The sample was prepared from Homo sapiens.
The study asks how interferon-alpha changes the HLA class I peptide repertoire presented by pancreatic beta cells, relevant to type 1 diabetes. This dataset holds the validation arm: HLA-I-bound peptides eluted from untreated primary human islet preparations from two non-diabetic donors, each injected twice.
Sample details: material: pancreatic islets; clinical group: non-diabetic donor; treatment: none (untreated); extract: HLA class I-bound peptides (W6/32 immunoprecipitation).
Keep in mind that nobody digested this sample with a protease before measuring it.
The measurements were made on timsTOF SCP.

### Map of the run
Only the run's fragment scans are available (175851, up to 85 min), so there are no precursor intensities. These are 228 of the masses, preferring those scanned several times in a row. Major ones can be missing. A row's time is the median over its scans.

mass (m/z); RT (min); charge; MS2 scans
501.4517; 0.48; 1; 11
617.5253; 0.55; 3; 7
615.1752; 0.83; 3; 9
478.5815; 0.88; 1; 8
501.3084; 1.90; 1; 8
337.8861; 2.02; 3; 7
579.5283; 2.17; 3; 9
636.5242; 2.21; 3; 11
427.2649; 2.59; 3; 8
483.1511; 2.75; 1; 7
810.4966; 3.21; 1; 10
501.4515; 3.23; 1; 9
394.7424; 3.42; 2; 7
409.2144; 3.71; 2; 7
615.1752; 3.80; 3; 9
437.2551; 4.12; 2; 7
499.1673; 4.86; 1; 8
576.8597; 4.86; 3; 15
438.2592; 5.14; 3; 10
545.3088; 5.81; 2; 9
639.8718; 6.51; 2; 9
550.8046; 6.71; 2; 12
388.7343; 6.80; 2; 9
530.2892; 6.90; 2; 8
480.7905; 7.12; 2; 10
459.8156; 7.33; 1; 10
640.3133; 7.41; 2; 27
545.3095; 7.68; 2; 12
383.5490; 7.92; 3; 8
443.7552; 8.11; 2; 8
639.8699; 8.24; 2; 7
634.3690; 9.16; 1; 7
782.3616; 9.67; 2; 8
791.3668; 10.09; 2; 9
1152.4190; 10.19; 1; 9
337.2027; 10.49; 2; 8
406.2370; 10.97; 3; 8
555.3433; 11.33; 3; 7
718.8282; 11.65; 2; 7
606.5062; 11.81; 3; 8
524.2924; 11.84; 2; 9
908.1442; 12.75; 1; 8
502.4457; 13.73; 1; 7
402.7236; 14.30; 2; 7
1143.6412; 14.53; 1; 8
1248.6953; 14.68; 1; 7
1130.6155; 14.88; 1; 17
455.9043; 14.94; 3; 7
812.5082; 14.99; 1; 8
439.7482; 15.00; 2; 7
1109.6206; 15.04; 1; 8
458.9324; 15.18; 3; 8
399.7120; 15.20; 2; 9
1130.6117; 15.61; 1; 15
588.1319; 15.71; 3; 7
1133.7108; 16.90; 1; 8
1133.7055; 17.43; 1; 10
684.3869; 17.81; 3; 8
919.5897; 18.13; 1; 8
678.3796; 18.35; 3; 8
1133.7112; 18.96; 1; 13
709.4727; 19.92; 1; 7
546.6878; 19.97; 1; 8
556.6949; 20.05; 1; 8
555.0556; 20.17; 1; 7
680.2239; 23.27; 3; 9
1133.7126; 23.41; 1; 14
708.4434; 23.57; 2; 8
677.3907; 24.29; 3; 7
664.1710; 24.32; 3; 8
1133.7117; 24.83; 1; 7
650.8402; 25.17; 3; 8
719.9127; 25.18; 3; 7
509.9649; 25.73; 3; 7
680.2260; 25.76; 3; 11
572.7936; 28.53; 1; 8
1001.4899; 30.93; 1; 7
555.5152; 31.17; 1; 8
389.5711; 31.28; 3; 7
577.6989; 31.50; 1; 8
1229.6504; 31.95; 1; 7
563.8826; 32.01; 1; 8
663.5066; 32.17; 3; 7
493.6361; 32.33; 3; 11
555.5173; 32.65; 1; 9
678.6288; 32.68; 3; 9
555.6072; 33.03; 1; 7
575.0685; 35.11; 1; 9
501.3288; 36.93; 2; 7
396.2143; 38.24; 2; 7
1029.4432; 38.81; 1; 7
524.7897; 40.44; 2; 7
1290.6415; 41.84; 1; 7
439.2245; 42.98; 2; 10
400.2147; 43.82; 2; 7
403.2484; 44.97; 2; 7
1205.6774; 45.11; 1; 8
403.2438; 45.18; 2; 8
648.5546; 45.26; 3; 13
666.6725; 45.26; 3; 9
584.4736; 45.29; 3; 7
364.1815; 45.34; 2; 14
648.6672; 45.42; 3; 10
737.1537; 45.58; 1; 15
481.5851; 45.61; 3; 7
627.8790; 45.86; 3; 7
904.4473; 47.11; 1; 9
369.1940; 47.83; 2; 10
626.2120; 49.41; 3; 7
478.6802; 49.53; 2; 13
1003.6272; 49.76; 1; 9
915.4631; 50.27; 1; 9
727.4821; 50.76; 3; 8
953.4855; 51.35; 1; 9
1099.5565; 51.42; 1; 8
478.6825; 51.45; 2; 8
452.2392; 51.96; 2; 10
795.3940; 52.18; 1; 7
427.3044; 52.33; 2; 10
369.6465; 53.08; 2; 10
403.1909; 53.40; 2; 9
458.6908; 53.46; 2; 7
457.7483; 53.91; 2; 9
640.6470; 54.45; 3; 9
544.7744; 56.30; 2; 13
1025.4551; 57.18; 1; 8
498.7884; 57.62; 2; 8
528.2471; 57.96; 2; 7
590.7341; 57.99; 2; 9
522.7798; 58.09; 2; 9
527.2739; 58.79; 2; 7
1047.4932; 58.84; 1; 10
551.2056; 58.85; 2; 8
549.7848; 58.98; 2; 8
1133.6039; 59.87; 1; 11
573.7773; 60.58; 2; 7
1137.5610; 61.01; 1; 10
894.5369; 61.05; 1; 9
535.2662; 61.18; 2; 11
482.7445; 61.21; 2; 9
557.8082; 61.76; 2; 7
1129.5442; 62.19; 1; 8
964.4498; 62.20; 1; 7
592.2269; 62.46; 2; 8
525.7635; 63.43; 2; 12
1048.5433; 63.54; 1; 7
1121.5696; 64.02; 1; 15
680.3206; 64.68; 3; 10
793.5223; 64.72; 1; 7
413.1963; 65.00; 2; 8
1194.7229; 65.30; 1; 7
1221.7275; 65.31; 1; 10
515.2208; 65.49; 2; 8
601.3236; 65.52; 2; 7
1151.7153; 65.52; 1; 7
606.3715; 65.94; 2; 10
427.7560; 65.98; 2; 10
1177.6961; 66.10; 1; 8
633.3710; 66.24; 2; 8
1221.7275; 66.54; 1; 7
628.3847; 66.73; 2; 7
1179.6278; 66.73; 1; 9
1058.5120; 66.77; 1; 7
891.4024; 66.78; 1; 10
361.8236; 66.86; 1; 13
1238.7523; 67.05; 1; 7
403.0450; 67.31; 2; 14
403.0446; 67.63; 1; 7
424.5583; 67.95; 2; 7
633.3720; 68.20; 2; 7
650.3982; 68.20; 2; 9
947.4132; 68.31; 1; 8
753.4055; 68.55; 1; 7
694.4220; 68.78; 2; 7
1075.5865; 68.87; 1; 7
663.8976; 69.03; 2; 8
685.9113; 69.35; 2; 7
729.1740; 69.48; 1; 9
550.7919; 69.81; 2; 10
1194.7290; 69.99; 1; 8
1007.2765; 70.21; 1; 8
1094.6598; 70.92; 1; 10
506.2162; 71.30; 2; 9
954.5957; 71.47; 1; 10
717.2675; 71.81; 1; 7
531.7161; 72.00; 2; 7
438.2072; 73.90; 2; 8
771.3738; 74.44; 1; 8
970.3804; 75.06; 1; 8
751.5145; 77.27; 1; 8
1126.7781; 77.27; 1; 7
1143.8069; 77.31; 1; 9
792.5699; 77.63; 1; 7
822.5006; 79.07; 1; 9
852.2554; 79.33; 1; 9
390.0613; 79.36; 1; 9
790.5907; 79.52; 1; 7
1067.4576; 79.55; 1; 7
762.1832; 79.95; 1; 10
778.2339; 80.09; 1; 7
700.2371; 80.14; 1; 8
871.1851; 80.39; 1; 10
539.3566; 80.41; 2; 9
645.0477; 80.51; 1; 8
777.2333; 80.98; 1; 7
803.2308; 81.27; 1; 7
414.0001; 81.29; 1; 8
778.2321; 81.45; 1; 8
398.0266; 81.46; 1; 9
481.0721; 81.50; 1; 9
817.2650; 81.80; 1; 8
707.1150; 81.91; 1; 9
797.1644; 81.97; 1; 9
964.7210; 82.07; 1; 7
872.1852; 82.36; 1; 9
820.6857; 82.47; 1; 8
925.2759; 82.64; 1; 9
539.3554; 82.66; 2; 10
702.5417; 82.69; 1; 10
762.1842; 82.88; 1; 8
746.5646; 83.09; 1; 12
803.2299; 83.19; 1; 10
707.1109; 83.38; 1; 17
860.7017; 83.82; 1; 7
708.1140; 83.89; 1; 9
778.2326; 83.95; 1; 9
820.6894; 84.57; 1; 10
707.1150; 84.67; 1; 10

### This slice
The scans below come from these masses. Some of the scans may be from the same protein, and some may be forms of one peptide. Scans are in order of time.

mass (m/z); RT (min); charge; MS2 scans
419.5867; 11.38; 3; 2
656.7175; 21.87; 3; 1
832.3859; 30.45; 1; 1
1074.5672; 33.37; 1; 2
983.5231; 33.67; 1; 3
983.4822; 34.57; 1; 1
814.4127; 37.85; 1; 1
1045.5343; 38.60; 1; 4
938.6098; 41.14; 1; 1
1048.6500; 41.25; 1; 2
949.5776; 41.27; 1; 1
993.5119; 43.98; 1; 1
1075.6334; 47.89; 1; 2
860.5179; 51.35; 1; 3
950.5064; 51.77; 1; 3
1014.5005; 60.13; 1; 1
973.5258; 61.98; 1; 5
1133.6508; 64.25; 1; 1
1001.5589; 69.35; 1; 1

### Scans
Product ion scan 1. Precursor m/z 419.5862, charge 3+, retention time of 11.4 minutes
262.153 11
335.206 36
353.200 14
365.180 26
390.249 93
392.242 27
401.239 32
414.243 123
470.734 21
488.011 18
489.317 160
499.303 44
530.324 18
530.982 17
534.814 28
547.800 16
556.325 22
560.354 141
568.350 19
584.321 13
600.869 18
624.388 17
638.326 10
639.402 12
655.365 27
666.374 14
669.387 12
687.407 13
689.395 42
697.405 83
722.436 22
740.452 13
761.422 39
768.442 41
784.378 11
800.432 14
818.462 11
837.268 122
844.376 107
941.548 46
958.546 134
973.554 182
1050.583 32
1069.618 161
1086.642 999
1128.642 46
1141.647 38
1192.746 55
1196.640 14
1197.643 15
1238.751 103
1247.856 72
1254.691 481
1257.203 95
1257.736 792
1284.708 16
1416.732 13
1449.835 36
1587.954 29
Best match: GLLRQEAVSRK [0.99]
From: Kanadaptin (SLC4A1AP, Q9BWU0)
Marked peaks: {"390.249": "y3", "489.317": "y4", "560.354": "y5", "689.395": "y6", "973.554": "y8", "1086.642": "y9", "568.350": "b5", "697.405": "b6", "768.442": "b7", "800.432": "y7-NH3", "1069.618": "y9-NH3", "534.814": "y9-H2O 2+", "740.452": "a7", "414.243": "int AVSR"}

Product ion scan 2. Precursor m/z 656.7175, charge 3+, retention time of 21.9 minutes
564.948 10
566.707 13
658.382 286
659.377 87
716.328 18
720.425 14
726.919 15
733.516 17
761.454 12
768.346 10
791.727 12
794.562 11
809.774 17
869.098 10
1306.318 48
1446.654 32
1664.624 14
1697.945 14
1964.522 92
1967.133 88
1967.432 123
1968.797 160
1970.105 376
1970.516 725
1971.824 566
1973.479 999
Best match: not identified

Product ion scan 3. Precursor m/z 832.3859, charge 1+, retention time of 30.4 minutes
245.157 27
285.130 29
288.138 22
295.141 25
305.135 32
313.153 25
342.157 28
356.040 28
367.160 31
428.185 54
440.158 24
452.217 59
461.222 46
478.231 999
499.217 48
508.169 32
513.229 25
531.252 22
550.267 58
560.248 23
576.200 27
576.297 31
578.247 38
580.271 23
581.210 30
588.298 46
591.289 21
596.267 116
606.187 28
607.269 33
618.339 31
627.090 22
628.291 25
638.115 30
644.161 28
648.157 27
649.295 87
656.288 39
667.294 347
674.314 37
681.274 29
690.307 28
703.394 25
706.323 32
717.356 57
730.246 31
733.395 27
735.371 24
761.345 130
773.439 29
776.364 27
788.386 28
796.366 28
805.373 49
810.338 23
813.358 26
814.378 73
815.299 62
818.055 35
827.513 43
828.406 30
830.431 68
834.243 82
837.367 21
Best match: APGEPGSAF [0.95]
From: Bifunctional methylenetetrahydrofolate dehydrogenase/cyclohydrolase 2, mitochondrial (MTHFD2L, Q9H903)
Marked peaks: {"478.231": "y5", "607.269": "y6", "761.345": "y8", "452.217": "b5", "596.267": "b7", "667.294": "b8", "578.247": "b7-H2O", "649.295": "b8-H2O", "814.378": "p-H2O", "313.153": "int PGSA"}

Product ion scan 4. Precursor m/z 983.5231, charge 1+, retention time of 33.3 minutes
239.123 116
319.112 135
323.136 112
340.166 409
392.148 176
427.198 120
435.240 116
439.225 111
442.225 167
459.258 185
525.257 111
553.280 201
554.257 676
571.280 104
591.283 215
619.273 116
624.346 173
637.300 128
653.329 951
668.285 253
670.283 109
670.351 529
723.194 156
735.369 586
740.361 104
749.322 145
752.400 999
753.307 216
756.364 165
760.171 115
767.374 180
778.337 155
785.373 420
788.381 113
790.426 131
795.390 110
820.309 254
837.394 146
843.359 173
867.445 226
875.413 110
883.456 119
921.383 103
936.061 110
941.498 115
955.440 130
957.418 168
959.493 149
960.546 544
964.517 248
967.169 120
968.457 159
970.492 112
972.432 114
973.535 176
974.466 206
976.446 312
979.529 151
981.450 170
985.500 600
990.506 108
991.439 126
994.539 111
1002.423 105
Best match: VVDPNQVNV [0.99]
From: 3'-5' exoribonuclease HELZ2 (HELZ2, Q9BYK8)
Marked peaks: {"459.258": "y4", "670.351": "y6", "785.373": "y7", "525.257": "b5", "653.329": "b6", "752.400": "b7", "442.225": "y4-NH3", "767.374": "y7-H2O", "867.445": "y8-NH3", "735.369": "b7-NH3", "340.166": "int PNQ", "439.225": "int PNQV", "553.280": "int PNQVN"}

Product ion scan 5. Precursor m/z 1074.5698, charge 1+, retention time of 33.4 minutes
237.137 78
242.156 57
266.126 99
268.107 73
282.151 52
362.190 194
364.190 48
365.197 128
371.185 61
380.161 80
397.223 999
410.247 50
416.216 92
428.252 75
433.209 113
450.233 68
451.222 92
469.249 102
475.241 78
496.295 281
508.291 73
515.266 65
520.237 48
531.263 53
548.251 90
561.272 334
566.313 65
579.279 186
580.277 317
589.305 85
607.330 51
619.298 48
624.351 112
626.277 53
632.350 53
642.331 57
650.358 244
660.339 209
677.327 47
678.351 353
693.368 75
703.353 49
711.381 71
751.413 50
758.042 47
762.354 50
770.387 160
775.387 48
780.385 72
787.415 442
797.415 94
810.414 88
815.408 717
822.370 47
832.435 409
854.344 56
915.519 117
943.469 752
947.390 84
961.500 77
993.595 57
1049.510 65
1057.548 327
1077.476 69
Best match: SLYSQVHQI [0.99]
From: Mediator of RNA polymerase II transcription subunit 12 (MED12, Q93074)
Marked peaks: {"397.223": "y3", "496.295": "y4", "624.351": "y5", "711.381": "y6", "364.190": "b3", "451.222": "b4", "579.279": "b5", "678.351": "b6", "815.408": "b7", "943.469": "b8", "242.156": "y2-H2O", "607.330": "y5-NH3", "693.368": "y6-H2O", "433.209": "b4-H2O", "561.272": "b5-H2O", "660.339": "b6-H2O", "650.358": "a6", "787.415": "a7", "1057.548": "p-NH3", "237.137": "int VH", "266.126": "int HQ", "365.197": "int QVH"}

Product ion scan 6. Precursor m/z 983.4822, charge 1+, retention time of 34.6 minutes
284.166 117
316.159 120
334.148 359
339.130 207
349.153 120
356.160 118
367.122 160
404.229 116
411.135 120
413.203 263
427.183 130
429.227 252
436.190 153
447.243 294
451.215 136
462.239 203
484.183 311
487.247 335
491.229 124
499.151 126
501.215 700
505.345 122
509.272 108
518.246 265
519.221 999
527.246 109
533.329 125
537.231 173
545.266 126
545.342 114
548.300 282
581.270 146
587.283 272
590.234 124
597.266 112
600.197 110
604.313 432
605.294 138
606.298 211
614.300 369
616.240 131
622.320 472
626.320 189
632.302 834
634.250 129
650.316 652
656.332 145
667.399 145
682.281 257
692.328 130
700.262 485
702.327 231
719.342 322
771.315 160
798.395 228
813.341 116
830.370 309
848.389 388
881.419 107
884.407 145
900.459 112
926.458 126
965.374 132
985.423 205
Best match: GQYSTISEV [0.99]
From: Heme A synthase COX15 (COX15, Q7KZN9)
Marked peaks: {"447.243": "y4", "548.300": "y5", "798.395": "y7", "926.458": "y8", "349.153": "b3", "436.190": "b4", "537.231": "b5", "650.316": "b6", "429.227": "y4-H2O", "519.221": "b5-H2O", "632.302": "b6-H2O", "719.342": "b7-H2O", "848.389": "b8-H2O", "622.320": "a6"}

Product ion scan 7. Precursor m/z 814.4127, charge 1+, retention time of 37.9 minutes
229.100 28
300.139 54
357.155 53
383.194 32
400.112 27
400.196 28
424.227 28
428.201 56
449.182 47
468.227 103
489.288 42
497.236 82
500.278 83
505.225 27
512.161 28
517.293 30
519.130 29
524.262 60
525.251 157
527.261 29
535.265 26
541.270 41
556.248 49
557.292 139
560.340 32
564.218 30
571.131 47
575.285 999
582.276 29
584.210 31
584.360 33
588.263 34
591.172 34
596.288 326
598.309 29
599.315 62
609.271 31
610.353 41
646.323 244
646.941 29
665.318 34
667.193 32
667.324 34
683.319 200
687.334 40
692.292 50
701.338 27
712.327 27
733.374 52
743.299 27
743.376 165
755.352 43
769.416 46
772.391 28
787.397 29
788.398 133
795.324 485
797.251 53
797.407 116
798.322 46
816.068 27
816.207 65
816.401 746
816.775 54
Best match: APAPMGASL [0.99]
From: Filamin-binding LIM protein 1 (FBLIM1, Q8WUP2)
Marked peaks: {"575.285": "y6", "646.323": "y7", "743.376": "y8", "468.227": "b5", "525.251": "b6", "596.288": "b7", "683.319": "b8", "229.100": "int PM", "300.139": "int APM", "357.155": "int APMG"}

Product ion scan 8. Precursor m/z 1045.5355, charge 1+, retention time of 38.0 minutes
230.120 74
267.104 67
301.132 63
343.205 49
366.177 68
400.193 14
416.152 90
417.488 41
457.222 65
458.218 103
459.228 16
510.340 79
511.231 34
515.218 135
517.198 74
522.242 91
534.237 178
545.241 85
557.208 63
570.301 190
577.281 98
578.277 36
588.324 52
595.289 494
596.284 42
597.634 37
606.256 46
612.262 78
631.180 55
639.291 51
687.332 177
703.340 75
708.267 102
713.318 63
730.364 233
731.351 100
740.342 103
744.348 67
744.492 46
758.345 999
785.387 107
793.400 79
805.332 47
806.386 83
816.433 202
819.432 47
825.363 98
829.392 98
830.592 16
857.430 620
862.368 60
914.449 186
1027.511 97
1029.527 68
Best match: TQIDHYVGI [0.99]
From: Reticulon-3 (RTN3, O95197)
Marked peaks: {"588.324": "y5", "703.340": "y6", "816.433": "y7", "230.120": "b2", "343.205": "b3", "458.218": "b4", "595.289": "b5", "758.345": "b6", "857.430": "b7", "914.449": "b8", "577.281": "b5-H2O", "578.277": "b5-NH3", "740.342": "b6-H2O", "730.364": "a6", "1027.511": "p-H2O", "301.132": "int HY", "366.177": "int IDH", "457.222": "int HYVG", "459.228": "b4 iso1", "596.284": "b5 iso1"}

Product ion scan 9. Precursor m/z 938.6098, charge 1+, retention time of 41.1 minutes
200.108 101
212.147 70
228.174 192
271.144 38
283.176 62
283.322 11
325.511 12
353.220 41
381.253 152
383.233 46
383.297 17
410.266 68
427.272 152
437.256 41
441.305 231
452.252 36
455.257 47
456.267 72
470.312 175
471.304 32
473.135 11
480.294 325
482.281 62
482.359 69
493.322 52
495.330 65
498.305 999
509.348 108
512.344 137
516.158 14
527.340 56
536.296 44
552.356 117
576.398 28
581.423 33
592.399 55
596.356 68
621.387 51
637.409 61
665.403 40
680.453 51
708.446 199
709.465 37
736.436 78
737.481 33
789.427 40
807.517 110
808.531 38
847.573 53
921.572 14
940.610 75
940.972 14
Best match: AQVKAPLVL [0.99]
From: Parkinson disease protein 7 (PARK7, Q99497)
Marked peaks: {"441.305": "y4", "512.344": "y5", "200.108": "b2", "427.272": "b4", "498.305": "b5", "708.446": "b7", "807.517": "b8", "480.294": "b5-H2O", "470.312": "a5", "680.453": "a7", "921.572": "p-NH3", "228.174": "int VK", "381.253": "int APLV", "808.531": "b8 iso1"}

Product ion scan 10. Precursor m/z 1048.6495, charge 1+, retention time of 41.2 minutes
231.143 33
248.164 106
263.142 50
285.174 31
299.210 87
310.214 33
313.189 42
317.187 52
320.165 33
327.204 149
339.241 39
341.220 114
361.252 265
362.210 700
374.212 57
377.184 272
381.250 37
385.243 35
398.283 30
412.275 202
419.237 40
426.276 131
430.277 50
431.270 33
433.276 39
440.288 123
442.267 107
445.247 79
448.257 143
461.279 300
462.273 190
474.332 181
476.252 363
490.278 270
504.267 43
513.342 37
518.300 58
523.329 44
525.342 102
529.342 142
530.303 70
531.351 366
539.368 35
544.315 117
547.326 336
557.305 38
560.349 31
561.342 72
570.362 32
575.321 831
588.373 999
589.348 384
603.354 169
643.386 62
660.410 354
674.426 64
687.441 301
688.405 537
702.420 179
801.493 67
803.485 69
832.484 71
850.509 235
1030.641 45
Best match: VVYVGGILTK [0.99]
From: 2-hydroxyacylsphingosine 1-beta-galactosyltransferase (UGT8, Q16880)
Marked peaks: {"248.164": "y2", "361.252": "y3", "474.332": "y4", "531.351": "y5", "588.373": "y6", "687.441": "y7", "850.509": "y8", "362.210": "b3", "461.279": "b4", "518.300": "b5", "575.321": "b6", "688.405": "b7", "801.493": "b8", "513.342": "y5-H2O", "570.362": "y6-H2O", "832.484": "y8-H2O", "557.305": "b6-H2O", "547.326": "a6", "660.410": "a7", "1030.641": "p-H2O", "263.142": "int VY", "320.165": "int YVG", "327.204": "int VGGI", "341.220": "int GGIL", "377.184": "int YVGG", "385.243": "int GILT", "419.237": "int VYVG"}

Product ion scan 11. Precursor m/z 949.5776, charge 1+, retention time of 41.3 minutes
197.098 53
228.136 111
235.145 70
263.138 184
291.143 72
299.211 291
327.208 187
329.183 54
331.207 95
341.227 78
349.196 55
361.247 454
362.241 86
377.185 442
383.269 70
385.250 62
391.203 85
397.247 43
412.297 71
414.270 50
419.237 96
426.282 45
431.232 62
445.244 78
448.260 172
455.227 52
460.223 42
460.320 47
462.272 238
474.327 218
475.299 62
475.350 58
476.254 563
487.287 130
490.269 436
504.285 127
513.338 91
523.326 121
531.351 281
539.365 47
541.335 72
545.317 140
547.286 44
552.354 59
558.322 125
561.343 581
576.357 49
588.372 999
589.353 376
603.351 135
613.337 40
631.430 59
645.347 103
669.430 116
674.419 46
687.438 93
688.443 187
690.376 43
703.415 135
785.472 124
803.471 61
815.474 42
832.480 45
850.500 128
Against scan 10, this peptide measures about 99.07 Da lighter. Recurring here: scan 10's y3, y4, y5, y6, y7 and y8. Shifted by that mass: that scan's b3 to 263.138 (b2 here), b5 to 419.237 (b4 here), b6 to 476.254 (b5 here).
Best match: VYVGGILTK [0.98]
From: 2-hydroxyacylsphingosine 1-beta-galactosyltransferase (UGT8, Q16880)
Marked peaks: {"361.247": "y3", "474.327": "y4", "531.351": "y5", "588.372": "y6", "687.438": "y7", "850.500": "y8", "263.138": "b2", "419.237": "b4", "476.254": "b5", "589.353": "b6", "803.471": "b8", "513.338": "y5-H2O", "669.430": "y7-H2O", "832.480": "y8-H2O", "785.472": "b8-H2O", "235.145": "a2", "448.260": "a5", "561.343": "a6", "228.136": "int GGI", "327.208": "int VGGI", "377.185": "int YVGG", "385.250": "int GILT"}

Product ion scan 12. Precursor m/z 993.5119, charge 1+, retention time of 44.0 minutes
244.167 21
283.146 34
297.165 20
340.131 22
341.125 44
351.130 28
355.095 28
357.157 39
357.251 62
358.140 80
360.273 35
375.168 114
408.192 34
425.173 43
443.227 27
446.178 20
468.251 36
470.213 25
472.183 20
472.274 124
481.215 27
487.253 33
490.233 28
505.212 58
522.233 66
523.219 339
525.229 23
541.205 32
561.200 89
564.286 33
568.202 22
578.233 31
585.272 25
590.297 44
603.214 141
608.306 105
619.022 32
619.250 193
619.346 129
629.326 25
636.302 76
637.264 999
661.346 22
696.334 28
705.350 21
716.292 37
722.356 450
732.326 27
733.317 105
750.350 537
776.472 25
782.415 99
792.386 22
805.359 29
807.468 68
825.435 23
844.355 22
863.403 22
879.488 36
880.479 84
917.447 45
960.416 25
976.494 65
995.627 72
Best match: NPYFDIPK [0.99]
From: Unconventional myosin-VI (MYO6, Q9UM54)
Marked peaks: {"244.167": "y2", "357.251": "y3", "472.274": "y4", "619.346": "y5", "782.415": "y6", "375.168": "b3", "522.233": "b4", "637.264": "b5", "750.350": "b6", "505.212": "b4-NH3", "619.250": "b5-H2O", "733.317": "b6-NH3", "722.356": "a6", "976.494": "p-NH3", "408.192": "int PYF", "523.219": "int PYFD", "636.302": "int PYFDI"}

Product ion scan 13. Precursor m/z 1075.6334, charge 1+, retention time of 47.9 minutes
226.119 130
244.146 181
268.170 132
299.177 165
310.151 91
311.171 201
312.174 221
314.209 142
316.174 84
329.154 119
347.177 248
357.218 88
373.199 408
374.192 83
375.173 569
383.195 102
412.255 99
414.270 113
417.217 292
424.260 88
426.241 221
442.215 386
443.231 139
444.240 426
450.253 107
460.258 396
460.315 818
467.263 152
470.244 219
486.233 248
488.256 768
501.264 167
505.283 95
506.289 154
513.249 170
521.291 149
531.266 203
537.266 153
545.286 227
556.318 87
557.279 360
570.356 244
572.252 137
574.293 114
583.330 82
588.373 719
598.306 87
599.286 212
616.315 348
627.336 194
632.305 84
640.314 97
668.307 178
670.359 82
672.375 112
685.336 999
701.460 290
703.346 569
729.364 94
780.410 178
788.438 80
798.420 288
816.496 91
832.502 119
Best match: ATAMLQSLLK [0.99]
From: Unconventional myosin-VI (MYO6, Q9UM54)
Marked peaks: {"460.315": "y4", "588.373": "y5", "701.460": "y6", "832.502": "y7", "375.173": "b4", "488.256": "b5", "616.315": "b6", "703.346": "b7", "570.356": "y5-H2O", "470.244": "b5-H2O", "598.306": "b6-H2O", "599.286": "b6-NH3", "685.336": "b7-H2O", "798.420": "b8-H2O", "347.177": "a4", "460.258": "a5", "314.209": "int SLL", "316.174": "int AML", "417.217": "int TAML"}

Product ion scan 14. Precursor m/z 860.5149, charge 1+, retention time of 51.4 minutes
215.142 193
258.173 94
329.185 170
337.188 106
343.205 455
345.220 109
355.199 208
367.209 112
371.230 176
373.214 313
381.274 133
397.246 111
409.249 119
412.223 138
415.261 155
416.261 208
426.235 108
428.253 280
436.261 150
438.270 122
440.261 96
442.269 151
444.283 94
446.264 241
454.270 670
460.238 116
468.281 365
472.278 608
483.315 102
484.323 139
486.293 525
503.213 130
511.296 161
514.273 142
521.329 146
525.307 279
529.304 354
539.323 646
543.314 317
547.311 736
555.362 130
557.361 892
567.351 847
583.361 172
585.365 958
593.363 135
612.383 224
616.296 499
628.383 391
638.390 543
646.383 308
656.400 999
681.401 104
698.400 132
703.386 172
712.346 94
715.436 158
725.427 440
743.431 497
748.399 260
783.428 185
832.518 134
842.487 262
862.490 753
Best match: TLVTGLASV [0.99]
From: Mitofusin-1 (MFN1, Q8IWA4)
Marked peaks: {"446.264": "y5", "547.311": "y6", "646.383": "y7", "215.142": "b2", "415.261": "b4", "472.278": "b5", "585.365": "b6", "656.400": "b7", "743.431": "b8", "371.230": "y4-H2O", "428.253": "y5-H2O", "529.304": "y6-H2O", "628.383": "y7-H2O", "397.246": "b4-H2O", "454.270": "b5-H2O", "567.351": "b6-H2O", "638.390": "b7-H2O", "725.427": "b8-H2O", "444.283": "a5", "557.361": "a6", "715.436": "a8", "842.487": "p-H2O", "329.185": "int GLAS", "343.205": "int TGLA"}

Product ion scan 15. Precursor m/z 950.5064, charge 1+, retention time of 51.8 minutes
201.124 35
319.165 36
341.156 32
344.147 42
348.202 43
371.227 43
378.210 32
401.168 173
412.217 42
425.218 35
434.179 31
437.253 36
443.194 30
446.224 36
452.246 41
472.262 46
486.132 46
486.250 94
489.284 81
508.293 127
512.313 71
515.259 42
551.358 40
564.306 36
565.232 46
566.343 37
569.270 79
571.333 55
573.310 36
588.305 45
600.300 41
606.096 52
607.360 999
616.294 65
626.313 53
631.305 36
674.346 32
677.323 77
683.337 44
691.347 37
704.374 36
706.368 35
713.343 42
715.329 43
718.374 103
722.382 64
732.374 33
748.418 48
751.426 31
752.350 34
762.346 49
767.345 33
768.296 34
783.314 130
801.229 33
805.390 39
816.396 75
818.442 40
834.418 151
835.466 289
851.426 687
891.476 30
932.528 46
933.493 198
Best match: DIDGIYRV [0.99]
From: Rho GTPase-activating protein 12 (ARHGAP12, Q8IWW6)
Marked peaks: {"437.253": "y3", "607.360": "y5", "722.382": "y6", "835.466": "y7", "344.147": "b3", "401.168": "b4", "677.323": "b6", "704.374": "y6-H2O", "818.442": "y7-NH3", "816.396": "b7-NH3", "201.124": "a2"}

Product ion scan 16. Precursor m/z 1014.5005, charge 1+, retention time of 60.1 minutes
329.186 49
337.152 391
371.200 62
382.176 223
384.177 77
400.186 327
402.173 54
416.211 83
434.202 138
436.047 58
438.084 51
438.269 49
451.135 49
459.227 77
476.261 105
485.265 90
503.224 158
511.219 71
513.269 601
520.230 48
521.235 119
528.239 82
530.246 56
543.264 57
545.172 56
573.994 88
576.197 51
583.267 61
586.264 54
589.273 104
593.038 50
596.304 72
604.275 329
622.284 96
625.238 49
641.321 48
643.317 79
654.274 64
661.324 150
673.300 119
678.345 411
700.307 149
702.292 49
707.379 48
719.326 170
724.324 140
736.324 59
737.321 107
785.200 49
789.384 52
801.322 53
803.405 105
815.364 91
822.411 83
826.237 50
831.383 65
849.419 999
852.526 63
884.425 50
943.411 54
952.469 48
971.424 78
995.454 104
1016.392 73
Best match: [Gln->pyro-Glu]-QPQPSTNIF [0.95]
From: Mediator of RNA polymerase II transcription subunit 12 (MED12, Q93074)
Marked peaks: {"678.345": "y6", "337.152": "b3", "434.202": "b4", "521.235": "b5", "622.284": "b6", "736.324": "b7", "849.419": "b8", "661.324": "y6-NH3", "789.384": "y7-NH3", "503.224": "b5-H2O", "604.275": "b6-H2O", "329.186": "int TNI", "400.186": "int PSTN", "416.211": "int STNI", "513.269": "int PSTNI"}

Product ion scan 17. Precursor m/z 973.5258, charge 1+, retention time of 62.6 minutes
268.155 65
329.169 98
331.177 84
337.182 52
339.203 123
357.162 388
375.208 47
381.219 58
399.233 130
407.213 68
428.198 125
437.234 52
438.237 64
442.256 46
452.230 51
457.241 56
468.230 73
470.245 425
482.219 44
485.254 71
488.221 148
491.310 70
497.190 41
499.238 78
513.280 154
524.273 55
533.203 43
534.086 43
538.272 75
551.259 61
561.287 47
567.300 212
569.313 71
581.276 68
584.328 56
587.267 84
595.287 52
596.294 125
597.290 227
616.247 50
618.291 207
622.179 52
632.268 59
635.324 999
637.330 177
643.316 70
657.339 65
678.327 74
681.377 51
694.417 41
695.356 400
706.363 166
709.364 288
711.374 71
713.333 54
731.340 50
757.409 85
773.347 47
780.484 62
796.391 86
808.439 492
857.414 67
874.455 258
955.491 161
Best match: VPAAPMQLF [0.99]
From: Filamin-binding LIM protein 1 (FBLIM1, Q8WUP2)
Marked peaks: {"538.272": "y4", "635.324": "y5", "706.363": "y6", "874.455": "y8", "339.203": "b4", "567.300": "b6", "695.356": "b7", "808.439": "b8", "618.291": "y5-NH3", "857.414": "y8-NH3", "678.327": "b7-NH3", "337.182": "int PAAP", "357.162": "int PMQ", "428.198": "int APMQ", "468.230": "int PAAPM", "470.245": "int PMQL", "596.294": "int PAAPMQ"}

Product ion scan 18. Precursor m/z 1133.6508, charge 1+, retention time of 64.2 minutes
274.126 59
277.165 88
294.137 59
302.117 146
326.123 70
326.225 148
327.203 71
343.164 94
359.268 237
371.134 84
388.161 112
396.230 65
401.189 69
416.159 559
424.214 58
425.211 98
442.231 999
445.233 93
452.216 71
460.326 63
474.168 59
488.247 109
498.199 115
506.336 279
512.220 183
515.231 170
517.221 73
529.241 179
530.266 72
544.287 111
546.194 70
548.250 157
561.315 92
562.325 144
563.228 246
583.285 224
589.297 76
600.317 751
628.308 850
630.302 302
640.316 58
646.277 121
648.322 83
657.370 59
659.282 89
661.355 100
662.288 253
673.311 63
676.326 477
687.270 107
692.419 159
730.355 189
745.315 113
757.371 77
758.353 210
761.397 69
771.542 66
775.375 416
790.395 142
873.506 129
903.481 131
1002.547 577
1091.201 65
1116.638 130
Best match: VINDWFKVL [0.99]
From: Rho GTPase-activating protein 12 (ARHGAP12, Q8IWW6)
Marked peaks: {"359.268": "y3", "506.336": "y4", "692.419": "y5", "327.203": "b3", "442.231": "b4", "628.308": "b5", "775.375": "b6", "903.481": "b7", "1002.547": "b8", "424.214": "b4-H2O", "425.211": "b4-NH3", "757.371": "b6-H2O", "758.353": "b6-NH3", "600.317": "a5", "1116.638": "p-NH3", "343.164": "int IND", "416.159": "int NDW", "529.241": "int INDW", "561.315": "int WFKV", "563.228": "int NDWF"}

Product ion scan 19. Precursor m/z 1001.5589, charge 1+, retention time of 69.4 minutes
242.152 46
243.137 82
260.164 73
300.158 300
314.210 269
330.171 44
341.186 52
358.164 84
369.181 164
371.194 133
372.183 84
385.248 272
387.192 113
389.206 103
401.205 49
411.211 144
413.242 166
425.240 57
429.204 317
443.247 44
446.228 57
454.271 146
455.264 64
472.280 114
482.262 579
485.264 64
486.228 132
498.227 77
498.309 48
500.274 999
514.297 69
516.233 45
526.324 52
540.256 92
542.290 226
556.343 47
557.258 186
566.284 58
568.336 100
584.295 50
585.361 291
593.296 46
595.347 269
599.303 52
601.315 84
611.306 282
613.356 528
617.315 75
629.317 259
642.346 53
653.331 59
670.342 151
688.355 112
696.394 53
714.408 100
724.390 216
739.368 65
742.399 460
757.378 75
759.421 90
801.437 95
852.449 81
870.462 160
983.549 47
Best match: SLIADLEQL [0.99]
From: Filamin-binding LIM protein 1 (FBLIM1, Q8WUP2)
Marked peaks: {"260.164": "y2", "389.206": "y3", "617.315": "y5", "688.355": "y6", "801.437": "y7", "314.210": "b3", "385.248": "b4", "500.274": "b5", "613.356": "b6", "742.399": "b7", "870.462": "b8", "242.152": "y2-H2O", "371.194": "y3-H2O", "485.264": "y4-NH3", "599.303": "y5-H2O", "670.342": "y6-H2O", "482.262": "b5-H2O", "595.347": "b6-H2O", "724.390": "b7-H2O", "852.449": "b8-H2O", "472.280": "a5", "585.361": "a6", "714.408": "a7", "983.549": "p-H2O", "243.137": "int LE", "300.158": "int IAD", "358.164": "int DLE", "413.242": "int LIAD", "429.204": "int ADLE", "486.228": "int DLEQ"}

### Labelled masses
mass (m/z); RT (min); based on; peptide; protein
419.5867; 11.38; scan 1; GLLRQEAVSRK; SLC4A1AP
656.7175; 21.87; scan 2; unknown; -
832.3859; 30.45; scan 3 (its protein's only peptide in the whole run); APGEPGSAF; MTHFD2L (rests on one peptide)
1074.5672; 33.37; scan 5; SLYSQVHQI; MED12
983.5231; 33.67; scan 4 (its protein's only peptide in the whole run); VVDPNQVNV; HELZ2 (rests on one peptide)
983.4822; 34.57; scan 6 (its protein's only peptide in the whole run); GQYSTISEV; COX15 (rests on one peptide)
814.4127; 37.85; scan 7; APAPMGASL; FBLIM1
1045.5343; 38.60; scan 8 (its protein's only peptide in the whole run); TQIDHYVGI; RTN3 (rests on one peptide)
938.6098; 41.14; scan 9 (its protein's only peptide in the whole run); AQVKAPLVL; PARK7 (rests on one peptide)
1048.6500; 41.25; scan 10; VVYVGGILTK; UGT8
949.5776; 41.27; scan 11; VYVGGILTK; UGT8
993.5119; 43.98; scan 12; NPYFDIPK; MYO6
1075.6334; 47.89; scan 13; ATAMLQSLLK; MYO6
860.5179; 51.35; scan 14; TLVTGLASV; MFN1
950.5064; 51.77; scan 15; DIDGIYRV; ARHGAP12
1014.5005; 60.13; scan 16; [Gln->pyro-Glu]-QPQPSTNIF; MED12
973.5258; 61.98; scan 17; VPAAPMQLF; FBLIM1
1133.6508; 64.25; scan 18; VINDWFKVL; ARHGAP12
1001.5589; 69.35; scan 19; SLIADLEQL; FBLIM1

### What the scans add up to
- Scans 5 and 16: 2 peptides of Mediator of RNA polymerase II transcription subunit 12 (MED12, Q93074). These scans cover residues 1502-1510 and 2166-2174 of its 2177 residues.
- Scans 7, 17 and 19: 3 peptides of Filamin-binding LIM protein 1 (FBLIM1, Q8WUP2). These scans cover residues 73-81 and 121-136 of its 373 residues.
- Scans 10 and 11: 2 peptides of 2-hydroxyacylsphingosine 1-beta-galactosyltransferase (UGT8, Q16880). These scans cover residues 258-267 of its 541 residues.
- Scans 12 and 13: 2 peptides of Unconventional myosin-VI (MYO6, Q9UM54). These scans cover residues 98-105 and 1285-1294 of its 1294 residues.
- Scans 15 and 18: 2 peptides of Rho GTPase-activating protein 12 (ARHGAP12, Q8IWW6). These scans cover residues 562-570 and 686-693 of its 846 residues.